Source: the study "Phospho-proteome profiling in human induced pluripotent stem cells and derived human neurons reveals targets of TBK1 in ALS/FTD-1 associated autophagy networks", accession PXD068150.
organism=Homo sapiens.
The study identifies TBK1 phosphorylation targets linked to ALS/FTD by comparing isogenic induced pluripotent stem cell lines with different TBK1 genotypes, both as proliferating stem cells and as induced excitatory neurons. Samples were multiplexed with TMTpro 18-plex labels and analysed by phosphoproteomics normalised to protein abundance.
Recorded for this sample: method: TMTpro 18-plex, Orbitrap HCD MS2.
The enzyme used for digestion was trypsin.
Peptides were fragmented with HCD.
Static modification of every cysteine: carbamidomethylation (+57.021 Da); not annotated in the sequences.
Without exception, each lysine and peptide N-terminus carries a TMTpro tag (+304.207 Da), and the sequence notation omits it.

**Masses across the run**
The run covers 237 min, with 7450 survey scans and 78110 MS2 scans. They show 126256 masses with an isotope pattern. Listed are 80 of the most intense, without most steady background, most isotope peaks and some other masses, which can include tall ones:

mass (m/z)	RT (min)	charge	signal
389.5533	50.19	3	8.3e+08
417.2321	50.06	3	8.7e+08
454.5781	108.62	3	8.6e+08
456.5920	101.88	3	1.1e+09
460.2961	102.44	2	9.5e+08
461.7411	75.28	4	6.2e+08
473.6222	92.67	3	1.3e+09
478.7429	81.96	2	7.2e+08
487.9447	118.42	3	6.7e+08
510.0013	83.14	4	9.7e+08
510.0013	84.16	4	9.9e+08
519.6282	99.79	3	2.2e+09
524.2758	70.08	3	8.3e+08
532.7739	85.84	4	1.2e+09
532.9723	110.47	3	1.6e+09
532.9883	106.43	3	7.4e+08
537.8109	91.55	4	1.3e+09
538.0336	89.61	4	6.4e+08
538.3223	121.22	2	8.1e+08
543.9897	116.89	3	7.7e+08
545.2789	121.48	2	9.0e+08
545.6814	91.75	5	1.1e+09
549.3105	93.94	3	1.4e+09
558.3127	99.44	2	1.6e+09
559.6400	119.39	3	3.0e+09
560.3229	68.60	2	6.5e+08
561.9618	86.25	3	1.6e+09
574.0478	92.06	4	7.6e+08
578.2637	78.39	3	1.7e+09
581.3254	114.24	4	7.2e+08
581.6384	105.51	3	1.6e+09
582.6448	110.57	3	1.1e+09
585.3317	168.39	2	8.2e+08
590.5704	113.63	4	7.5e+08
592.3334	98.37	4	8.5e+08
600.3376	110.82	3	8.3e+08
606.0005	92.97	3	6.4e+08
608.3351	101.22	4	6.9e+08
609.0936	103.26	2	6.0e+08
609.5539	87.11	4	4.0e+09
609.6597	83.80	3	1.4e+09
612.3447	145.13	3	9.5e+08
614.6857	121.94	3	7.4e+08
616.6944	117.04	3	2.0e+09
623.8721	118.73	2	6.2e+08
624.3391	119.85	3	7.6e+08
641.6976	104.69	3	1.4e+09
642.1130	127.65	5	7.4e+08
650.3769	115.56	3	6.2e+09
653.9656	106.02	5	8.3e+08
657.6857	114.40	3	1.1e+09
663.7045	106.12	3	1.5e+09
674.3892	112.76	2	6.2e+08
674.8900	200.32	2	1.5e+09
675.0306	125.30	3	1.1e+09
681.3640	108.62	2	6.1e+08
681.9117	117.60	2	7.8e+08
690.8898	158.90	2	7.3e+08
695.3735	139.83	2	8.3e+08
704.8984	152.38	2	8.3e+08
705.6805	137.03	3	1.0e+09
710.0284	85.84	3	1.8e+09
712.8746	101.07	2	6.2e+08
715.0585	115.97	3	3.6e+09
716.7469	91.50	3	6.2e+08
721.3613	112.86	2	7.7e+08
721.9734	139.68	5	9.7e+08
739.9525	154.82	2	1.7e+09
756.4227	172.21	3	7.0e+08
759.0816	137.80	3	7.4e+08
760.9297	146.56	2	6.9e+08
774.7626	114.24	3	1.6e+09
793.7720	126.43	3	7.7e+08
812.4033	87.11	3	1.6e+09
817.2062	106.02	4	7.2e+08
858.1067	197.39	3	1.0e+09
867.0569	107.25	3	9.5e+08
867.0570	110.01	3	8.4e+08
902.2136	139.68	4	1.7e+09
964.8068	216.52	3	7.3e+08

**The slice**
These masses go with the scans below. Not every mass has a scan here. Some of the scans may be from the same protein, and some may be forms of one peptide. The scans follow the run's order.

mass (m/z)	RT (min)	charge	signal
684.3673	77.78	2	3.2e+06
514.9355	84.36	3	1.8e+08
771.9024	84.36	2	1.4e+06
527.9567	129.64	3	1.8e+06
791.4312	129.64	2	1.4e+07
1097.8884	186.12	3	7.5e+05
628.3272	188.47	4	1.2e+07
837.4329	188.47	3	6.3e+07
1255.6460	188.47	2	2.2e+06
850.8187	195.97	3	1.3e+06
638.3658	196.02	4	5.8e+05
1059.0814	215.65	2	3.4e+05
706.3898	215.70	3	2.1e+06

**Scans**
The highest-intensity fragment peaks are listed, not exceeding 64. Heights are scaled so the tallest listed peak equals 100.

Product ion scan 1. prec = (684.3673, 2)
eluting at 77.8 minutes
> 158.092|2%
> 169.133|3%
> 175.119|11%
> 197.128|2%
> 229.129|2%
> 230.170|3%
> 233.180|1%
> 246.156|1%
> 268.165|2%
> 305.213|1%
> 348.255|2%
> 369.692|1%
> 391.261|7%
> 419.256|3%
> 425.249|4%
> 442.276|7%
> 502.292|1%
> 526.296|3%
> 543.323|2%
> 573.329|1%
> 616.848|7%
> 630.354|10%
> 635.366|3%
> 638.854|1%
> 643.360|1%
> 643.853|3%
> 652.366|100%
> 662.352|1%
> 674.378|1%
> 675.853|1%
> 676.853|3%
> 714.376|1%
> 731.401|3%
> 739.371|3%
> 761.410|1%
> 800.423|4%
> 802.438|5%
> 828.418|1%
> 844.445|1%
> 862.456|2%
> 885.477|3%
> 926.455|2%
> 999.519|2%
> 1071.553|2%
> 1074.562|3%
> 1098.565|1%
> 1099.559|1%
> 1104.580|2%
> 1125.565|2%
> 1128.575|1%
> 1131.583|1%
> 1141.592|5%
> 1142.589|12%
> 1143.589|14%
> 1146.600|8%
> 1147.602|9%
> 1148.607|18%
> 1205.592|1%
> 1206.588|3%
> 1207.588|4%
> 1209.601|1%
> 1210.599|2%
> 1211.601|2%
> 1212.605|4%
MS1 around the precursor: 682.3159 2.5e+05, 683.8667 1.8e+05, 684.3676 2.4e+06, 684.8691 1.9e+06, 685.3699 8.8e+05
Ion assignments:
652.366  precursor-CH4SO^2
175.119  y1
630.354  y6
391.261  a1
442.276  y4
802.438  y8
425.249  y4-NH3
885.477  y9-CH4SO
526.296  y5-NH3
419.256  b1
731.401  y7
862.456  b6-CH4SO
543.323  y5
158.092  y1-NH3
229.129  y2-NH3
268.165  internal PVA
926.455  b6
502.292  b2-CH4SO
305.213  intact tag
714.376  y7-NH3
246.156  y2
675.853  precursor-NH3^2
573.329  b3-CH4SO
761.410  b5-CH4SO
674.378  b4-CH4SO
Candidates, best first:
1. NM(+15.99)ATSTPVAR (high)
Source protein: Zinc finger protein 462 (ZNF462, Q96JM2)

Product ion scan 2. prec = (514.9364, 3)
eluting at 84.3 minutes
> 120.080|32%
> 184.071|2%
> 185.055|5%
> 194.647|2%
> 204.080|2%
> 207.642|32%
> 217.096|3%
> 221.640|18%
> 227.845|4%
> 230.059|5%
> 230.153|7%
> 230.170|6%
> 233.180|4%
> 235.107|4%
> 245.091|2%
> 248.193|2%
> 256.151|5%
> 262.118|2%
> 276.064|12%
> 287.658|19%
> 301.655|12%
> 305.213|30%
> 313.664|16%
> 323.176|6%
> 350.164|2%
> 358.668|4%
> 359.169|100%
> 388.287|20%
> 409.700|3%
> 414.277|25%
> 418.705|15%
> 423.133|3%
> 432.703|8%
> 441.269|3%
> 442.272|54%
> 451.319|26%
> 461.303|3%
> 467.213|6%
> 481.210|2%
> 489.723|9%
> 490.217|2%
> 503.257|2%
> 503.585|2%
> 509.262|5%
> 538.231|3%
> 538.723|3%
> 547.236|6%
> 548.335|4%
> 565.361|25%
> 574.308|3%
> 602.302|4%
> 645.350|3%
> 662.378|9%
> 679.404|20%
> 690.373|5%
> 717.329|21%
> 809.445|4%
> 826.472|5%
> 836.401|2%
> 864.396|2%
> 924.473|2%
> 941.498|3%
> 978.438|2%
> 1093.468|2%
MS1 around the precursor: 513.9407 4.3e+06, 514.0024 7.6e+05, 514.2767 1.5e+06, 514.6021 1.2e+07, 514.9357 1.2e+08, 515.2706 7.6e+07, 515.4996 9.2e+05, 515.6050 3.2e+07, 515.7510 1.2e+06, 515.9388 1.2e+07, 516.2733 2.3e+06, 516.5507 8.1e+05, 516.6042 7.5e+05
Ion assignments:
359.169  b3^2
442.272  b1
120.080  imm(F)
305.213  intact tag
451.319  y1
565.361  y2
414.277  a1
717.329  b3
679.404  y3
221.640  b1^2
276.064  internal CD
301.655  b2^2
662.378  y3-NH3
489.723  b5^2
432.703  b4^2
509.262  precursor-NH3^3
826.472  y4
602.302  b2
548.335  y2-NH3
809.445  y4-NH3
941.498  y5
423.133  internal CDF
574.308  a2
538.231  b6-NH3^2
481.210  b5-NH3^2
836.401  a4
262.118  internal FN
350.164  b3-H2O^2
924.473  y5-NH3
978.438  b5
864.396  b4
Candidates, best first:
1. HCDFNNK (high)
Source protein: Zinc finger protein 462 (ZNF462, Q96JM2)

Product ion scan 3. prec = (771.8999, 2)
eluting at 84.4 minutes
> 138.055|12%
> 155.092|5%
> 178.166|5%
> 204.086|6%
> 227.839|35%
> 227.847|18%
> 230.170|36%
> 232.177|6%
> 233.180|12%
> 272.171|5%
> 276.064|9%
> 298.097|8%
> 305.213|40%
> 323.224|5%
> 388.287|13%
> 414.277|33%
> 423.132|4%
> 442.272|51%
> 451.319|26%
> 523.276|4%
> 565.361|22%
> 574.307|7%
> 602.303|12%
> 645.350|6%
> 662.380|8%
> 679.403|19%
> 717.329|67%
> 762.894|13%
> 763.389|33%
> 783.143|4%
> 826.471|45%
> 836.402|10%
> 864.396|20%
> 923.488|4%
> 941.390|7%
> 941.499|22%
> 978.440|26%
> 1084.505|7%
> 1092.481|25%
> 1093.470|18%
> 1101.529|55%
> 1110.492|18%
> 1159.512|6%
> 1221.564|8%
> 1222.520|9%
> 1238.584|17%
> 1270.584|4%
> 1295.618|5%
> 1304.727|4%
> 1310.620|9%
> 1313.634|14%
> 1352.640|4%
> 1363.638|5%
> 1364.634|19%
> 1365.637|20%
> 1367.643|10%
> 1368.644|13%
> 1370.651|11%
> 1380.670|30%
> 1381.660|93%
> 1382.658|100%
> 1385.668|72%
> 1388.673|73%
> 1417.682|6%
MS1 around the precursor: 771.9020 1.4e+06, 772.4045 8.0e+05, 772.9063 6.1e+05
Same neutral mass as scan 2, in a different charge state and at about the same time. Recurring here: that scan's b3, b4, b5, y1, y2, y3, y4 and y5.
Ion assignments:
717.329  b3
1101.529  y6
442.272  b1
826.471  y4
305.213  intact tag
763.389  precursor-NH3^2
414.277  a1
978.440  b5
451.319  y1
1092.481  b6
941.499  y5
565.361  y2
864.396  b4
679.403  y3
762.894  precursor-H2O^2
602.303  b2
836.402  a4
662.380  y3-NH3
574.307  a2
1084.505  y6-NH3
923.488  y5-H2O
423.132  internal CDF
Candidates, best first:
1. HCDFNNK (high)
Source protein: Zinc finger protein 462 (ZNF462, Q96JM2)

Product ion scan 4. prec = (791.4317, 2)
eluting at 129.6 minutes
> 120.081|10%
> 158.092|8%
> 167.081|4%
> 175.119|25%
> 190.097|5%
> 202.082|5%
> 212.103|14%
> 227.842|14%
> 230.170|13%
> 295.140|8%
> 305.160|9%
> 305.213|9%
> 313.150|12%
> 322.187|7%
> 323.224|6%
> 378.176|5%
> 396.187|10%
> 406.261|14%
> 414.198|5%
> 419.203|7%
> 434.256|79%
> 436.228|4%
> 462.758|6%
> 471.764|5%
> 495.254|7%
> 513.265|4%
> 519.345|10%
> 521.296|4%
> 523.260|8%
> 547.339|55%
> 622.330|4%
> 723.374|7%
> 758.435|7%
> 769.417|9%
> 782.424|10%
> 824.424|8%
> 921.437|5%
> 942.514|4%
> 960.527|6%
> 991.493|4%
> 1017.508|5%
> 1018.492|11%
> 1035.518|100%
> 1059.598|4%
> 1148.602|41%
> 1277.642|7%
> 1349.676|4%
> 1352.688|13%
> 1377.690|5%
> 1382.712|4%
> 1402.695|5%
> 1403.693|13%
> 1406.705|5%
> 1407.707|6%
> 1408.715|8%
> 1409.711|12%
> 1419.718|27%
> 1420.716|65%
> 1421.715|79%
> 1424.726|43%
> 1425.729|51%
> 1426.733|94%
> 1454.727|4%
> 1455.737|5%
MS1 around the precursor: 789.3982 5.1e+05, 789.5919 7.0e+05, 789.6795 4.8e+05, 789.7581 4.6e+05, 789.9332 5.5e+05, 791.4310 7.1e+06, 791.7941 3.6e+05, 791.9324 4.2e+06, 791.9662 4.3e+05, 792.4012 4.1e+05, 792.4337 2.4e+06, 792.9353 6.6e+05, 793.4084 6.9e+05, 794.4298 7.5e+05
Ion assignments:
1035.518  y9
434.256  b1
547.339  b2
1148.602  y10
175.119  y1
406.261  a1
212.103  internal PN
313.150  internal PNT
1018.492  y9-NH3
519.345  a2
782.424  precursor-H2O^2
120.081  imm(F)
305.213  intact tag
305.160  y2-NH3
523.260  y4
158.092  y1-NH3
295.140  internal PNT-H2O
824.424  y7
758.435  b4
322.187  y2
723.374  y6
419.203  y3-NH3
960.527  b6
414.198  internal PNTT
921.437  y8-NH3
202.082  internal SN
1017.508  y9-H2O
942.514  b6-H2O
436.228  y3
513.265  internal PNTTV
622.330  y5
1059.598  b7
Candidates, best first:
1. EIPNTTVSNFR (high)
Source protein: Zinc finger protein 462 (ZNF462, Q96JM2)

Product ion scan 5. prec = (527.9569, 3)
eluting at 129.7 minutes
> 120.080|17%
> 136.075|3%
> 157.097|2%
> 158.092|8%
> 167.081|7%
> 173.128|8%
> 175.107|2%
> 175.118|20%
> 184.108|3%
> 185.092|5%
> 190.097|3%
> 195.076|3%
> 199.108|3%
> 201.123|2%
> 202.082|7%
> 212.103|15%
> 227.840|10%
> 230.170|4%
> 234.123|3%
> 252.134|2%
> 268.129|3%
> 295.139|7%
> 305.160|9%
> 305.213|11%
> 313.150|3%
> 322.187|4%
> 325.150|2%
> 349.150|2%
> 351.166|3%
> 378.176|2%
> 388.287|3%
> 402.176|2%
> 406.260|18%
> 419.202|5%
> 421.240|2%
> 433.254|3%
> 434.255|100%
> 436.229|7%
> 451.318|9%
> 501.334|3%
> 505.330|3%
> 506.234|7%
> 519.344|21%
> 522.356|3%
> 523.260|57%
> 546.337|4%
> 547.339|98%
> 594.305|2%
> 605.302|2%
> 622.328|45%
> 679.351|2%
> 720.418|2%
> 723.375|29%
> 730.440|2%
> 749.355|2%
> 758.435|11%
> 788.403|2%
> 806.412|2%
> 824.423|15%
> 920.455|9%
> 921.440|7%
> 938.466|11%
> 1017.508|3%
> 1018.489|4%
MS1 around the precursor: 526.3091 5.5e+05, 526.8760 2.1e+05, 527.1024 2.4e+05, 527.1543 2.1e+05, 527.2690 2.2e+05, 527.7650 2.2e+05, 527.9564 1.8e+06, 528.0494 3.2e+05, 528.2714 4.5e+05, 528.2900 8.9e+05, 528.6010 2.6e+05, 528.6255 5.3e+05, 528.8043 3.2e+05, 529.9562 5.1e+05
The same neutral mass as scan 4, at another charge and at about the same time. Shared peaks include that scan's b4, y1, y2, y3, y4, y5, y6 and y7.
Ion assignments:
434.255  b1
547.339  b2
523.260  y4
622.328  y5
723.375  y6
519.344  a2
175.118  y1
406.260  a1
120.080  imm(F)
212.103  internal PN
824.423  y7
305.213  intact tag
938.466  y8
758.435  b4
920.455  y8-H2O
305.160  y2-NH3
173.128  internal TV-CO
158.092  y1-NH3
921.440  y8-NH3
295.139  internal PNT-H2O
436.229  y3
202.082  internal SN
506.234  y4-NH3
419.202  y3-NH3
322.187  y2
1018.489  y9-NH3
1017.508  y9-H2O
313.150  internal PNT
184.108  internal PN-CO
806.412  y7-H2O
201.123  internal TV
349.150  internal SNF
730.440  a4
605.302  y5-NH3
Candidates, best first:
1. EIPNTTVSNFR (high)
Source protein: Zinc finger protein 462 (ZNF462, Q96JM2)

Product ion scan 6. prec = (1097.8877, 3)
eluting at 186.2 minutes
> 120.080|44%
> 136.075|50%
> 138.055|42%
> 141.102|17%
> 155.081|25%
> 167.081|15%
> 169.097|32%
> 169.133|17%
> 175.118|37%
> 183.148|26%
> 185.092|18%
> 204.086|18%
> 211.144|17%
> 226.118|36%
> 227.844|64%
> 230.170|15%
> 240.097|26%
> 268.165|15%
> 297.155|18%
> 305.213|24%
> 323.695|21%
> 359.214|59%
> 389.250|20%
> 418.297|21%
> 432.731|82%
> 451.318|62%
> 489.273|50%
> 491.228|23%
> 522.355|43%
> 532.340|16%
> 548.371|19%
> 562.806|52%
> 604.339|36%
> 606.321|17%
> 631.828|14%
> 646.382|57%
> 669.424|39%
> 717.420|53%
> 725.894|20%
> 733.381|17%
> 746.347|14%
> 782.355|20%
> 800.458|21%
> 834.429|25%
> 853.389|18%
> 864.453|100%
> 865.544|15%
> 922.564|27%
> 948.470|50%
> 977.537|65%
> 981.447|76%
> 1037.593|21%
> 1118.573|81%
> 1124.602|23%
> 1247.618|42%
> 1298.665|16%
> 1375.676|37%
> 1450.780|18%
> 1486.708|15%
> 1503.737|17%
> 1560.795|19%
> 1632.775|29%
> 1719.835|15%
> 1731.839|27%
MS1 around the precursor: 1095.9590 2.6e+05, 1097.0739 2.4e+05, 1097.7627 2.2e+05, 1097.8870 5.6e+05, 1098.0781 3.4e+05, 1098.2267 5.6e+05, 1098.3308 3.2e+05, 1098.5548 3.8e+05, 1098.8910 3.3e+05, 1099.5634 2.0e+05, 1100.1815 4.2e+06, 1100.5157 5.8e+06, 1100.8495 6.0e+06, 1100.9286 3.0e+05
Ion assignments:
864.453  b5
1118.573  y10
977.537  b6
646.382  b3
717.420  b4
948.470  y8
136.075  imm(Y)
120.080  imm(F)
1247.618  y11
1375.676  y12
175.118  y1
604.339  y5
1632.775  y14
1731.839  y15
834.429  y7
305.213  intact tag
1124.602  b7
418.297  b1
800.458  b5-CH4SO
389.250  y3
1560.795  b11
1503.737  y13
733.381  y6
532.340  b2
1298.665  b9
1486.708  y13-NH3
Candidates, best first:
1. INNAM(+15.99)IFSSYVVEQQEGLNTESQTLR (high)
Source protein: Zinc finger protein 462 (ZNF462, Q96JM2)

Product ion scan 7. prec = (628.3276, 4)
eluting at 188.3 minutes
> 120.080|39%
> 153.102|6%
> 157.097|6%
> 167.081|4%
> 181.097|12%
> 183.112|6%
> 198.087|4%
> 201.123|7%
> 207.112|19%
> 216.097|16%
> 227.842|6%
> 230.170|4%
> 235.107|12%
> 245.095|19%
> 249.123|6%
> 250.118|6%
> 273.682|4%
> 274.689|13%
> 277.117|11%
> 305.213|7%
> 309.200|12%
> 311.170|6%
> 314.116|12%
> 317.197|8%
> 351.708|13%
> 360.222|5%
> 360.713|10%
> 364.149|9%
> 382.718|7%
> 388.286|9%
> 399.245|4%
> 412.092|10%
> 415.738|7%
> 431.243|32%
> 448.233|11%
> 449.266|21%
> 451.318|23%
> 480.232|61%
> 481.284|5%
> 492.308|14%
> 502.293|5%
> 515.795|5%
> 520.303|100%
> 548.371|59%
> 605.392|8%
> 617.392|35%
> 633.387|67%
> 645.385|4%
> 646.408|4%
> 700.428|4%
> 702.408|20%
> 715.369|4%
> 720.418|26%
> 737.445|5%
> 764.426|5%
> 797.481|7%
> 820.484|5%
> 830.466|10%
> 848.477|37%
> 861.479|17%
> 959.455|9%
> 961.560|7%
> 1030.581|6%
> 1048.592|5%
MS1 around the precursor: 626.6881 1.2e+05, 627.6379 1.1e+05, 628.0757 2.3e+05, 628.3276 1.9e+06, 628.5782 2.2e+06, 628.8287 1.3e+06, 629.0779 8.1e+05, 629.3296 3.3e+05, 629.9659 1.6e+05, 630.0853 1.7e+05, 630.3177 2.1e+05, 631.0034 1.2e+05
Ion assignments:
520.303  b3
633.387  b4
480.232  y5^2
548.371  y2
120.080  imm(F)
848.477  b6
617.392  y3-H3PO4
431.243  y5-H3PO4^2
720.418  b5
451.318  y1
449.266  b2
702.408  b5-H2O
245.095  internal PM(+15.99)
207.112  internal SF-CO
861.479  y5-H3PO4
216.097  internal SQ
492.308  a3
274.689  y2^2
235.107  internal SF
309.200  y3-H3PO4^2
448.233  y5-CH4SO^2
277.117  internal FE
412.092  internal PM(+15.99)S(+79.97)
830.466  b6-H2O
364.149  internal SFE
959.455  y5
605.392  a4
305.213  intact tag
961.560  b7
382.718  y4-H3PO4^2
201.123  internal LS
249.123  internal FE-CO
183.112  internal LS-H2O
1030.581  b8-H2O
157.097  internal VG
502.293  b3-H2O
764.426  y4-H3PO4
820.484  a6
1048.592  b8
715.369  y3
198.087  internal SQ-H2O
Candidates, best first:
1. GSALSQLSFEVGAPM(+15.99)S(+79.97)PK (high)
Source protein: Zinc finger protein 462 (ZNF462, Q96JM2)

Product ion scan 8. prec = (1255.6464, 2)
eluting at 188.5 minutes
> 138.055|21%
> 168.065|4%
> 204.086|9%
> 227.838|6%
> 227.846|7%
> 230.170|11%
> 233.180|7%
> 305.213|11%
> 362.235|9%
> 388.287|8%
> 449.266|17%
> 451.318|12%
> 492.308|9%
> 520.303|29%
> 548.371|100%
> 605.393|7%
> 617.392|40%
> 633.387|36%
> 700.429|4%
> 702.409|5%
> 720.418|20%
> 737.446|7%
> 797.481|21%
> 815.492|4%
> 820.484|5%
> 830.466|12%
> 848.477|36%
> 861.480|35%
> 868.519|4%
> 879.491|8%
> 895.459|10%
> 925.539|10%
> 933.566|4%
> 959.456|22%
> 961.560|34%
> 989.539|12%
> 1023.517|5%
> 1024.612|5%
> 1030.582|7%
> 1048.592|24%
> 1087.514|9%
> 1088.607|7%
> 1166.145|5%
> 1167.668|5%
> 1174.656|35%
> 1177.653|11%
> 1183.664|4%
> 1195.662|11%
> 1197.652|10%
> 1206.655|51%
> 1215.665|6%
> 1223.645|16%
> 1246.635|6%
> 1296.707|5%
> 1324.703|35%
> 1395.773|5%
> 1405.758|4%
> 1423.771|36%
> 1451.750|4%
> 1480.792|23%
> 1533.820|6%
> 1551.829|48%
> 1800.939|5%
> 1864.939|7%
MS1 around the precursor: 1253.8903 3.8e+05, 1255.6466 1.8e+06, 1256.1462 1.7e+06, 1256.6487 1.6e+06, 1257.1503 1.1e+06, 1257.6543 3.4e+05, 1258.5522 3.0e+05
The same neutral mass as scan 7, at another charge and at about the same time. The peaks in common include scan 7's b4, b5, b6, b7, b8, y1, y2 and y5.
Ion assignments:
548.371  y2
1206.655  precursor-H3PO4^2
1551.829  b13
617.392  y3-H3PO4
1423.771  b11
848.477  b6
633.387  b4
1324.703  b10
861.480  y5-H3PO4
961.560  b7
520.303  b3
1048.592  b8
1480.792  b12
959.456  y5
720.418  b5
449.266  b2
1223.645  precursor-CH4SO^2
989.539  y7-H3PO4
830.466  b6-H2O
451.318  y1
1177.653  b9-H2O
305.213  intact tag
1195.662  b9
895.459  y5-CH4SO
492.308  a3
362.235  b1
1087.514  y7
1030.582  b8-H2O
605.393  a4
1864.939  b16-H3PO4
1088.607  y8-H3PO4
1533.820  b13-H2O
1246.635  precursor-H2O^2
1023.517  y7-CH4SO
1395.773  a11
1167.668  a9
702.409  b5-H2O
1296.707  a10
820.484  a6
1405.758  b11-H2O
933.566  a7
1451.750  y11-H3PO4
Candidates, best first:
1. GSALSQLSFEVGAPM(+15.99)S(+79.97)PK (high)
Source protein: Zinc finger protein 462 (ZNF462, Q96JM2)

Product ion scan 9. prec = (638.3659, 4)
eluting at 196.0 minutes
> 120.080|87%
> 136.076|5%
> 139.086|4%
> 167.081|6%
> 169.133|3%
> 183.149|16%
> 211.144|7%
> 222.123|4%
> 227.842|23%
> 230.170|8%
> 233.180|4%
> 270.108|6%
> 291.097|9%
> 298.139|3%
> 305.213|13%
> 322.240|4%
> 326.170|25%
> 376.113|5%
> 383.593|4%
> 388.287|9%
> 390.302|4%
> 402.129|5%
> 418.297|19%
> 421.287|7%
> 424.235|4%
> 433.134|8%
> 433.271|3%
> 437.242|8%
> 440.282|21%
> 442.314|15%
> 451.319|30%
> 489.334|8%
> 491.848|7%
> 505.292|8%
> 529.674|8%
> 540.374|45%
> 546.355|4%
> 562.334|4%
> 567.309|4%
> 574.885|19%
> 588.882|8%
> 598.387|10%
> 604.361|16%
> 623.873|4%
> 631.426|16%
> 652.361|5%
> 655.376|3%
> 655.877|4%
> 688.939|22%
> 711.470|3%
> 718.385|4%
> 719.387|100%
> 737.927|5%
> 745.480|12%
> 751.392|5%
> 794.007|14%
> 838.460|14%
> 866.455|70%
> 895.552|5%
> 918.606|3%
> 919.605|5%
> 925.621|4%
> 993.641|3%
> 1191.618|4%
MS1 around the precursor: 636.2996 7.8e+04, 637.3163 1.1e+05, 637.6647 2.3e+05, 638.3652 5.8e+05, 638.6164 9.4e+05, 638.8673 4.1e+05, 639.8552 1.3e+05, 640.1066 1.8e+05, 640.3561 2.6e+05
Ion assignments:
719.387  b4
120.080  imm(F)
866.455  b5
540.374  y4^2
451.319  y1
326.170  internal PLD
688.939  y7-H3PO4^2
574.885  y5-H3PO4^2
418.297  b1
183.149  internal PL-CO
631.426  y6-H3PO4^2
604.361  b3
442.314  y2^2
838.460  a5
794.007  y9-H3PO4^2
305.213  intact tag
745.480  y8-H3PO4^2
489.334  b2
211.144  internal PL
491.848  y3^2
737.927  y7^2
562.334  y9^3
1191.618  b8
623.873  y5^2
390.302  a1
Candidates, best first:
1. LAN(+0.98)DFPLDLS(+79.97)PVKK (fairly high)
Source protein: Zinc finger protein 462 (ZNF462, Q96JM2)

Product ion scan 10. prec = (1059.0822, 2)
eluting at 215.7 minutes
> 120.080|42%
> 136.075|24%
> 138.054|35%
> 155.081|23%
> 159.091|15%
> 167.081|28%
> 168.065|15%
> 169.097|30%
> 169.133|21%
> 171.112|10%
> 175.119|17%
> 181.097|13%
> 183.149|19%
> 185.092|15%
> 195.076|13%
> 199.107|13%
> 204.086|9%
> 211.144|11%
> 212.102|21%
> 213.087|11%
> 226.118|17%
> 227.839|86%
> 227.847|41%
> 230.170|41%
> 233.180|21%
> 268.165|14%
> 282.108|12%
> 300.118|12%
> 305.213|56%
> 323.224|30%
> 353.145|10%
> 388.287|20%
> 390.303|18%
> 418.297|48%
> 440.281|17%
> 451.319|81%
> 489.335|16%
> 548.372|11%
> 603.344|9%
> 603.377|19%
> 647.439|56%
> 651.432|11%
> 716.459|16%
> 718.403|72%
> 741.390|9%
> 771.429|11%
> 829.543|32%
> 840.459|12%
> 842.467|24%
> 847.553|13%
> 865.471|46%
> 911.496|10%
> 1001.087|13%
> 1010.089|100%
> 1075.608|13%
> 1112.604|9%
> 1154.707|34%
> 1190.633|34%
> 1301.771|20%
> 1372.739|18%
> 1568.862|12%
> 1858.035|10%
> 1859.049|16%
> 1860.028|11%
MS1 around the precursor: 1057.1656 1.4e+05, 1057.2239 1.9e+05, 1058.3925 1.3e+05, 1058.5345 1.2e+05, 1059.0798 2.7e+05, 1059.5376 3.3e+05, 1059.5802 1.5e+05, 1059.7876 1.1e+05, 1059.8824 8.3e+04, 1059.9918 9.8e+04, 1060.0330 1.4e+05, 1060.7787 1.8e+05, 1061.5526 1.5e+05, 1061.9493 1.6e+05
Compared with scan 9, the neutral mass is about 433.28 Da lighter. The peaks in common include that scan's b1, b2 and y1.
Ion assignments:
1010.089  precursor-H3PO4^2
451.319  y1
718.403  b4
647.439  y3
305.213  intact tag
418.297  b1
865.471  b5
120.080  imm(F)
1190.633  b8
1154.707  y8-H3PO4
829.543  y5-H3PO4
1301.771  y9-H3PO4
603.377  b3
183.149  internal PL-CO
1372.739  b10-H3PO4
390.303  a1
489.335  b2
716.459  y4-H3PO4
1075.608  b7
1568.862  b12-H3PO4
211.144  internal PL
Candidates, best first:
1. LANDFPLDLS(+79.97)PVK (high)
Source protein: Zinc finger protein 462 (ZNF462, Q96JM2)

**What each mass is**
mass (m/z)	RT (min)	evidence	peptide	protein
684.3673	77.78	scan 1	NM(+15.99)ATSTPVAR	ZNF462
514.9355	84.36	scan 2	HCDFNNK	ZNF462
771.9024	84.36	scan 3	HCDFNNK	ZNF462
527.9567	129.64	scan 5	EIPNTTVSNFR	ZNF462
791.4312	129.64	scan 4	EIPNTTVSNFR	ZNF462
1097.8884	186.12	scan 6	INNAM(+15.99)IFSSYVVEQQEGLNTESQTLR	ZNF462
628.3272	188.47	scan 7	GSALSQLSFEVGAPM(+15.99)S(+79.97)PK	ZNF462
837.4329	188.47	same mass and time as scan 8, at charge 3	GSALSQLSFEVGAPM(+15.99)S(+79.97)PK	ZNF462
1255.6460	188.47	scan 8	GSALSQLSFEVGAPM(+15.99)S(+79.97)PK	ZNF462
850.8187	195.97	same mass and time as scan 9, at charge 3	LAN(+0.98)DFPLDLS(+79.97)PVKK	ZNF462
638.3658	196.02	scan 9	LAN(+0.98)DFPLDLS(+79.97)PVKK	ZNF462
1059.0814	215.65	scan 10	LANDFPLDLS(+79.97)PVK	ZNF462
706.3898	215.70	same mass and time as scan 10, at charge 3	LANDFPLDLS(+79.97)PVK	ZNF462

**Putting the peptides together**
- Scans 1, 2, 3, 4, 5, 6, 7, 8, 9 and 10: 7 peptides of Zinc finger protein 462 (ZNF462, Q96JM2). These scans cover residues 311-321, 679-692, 847-853, 953-978, 987-996 and 1075-1092 of its 2506 residues.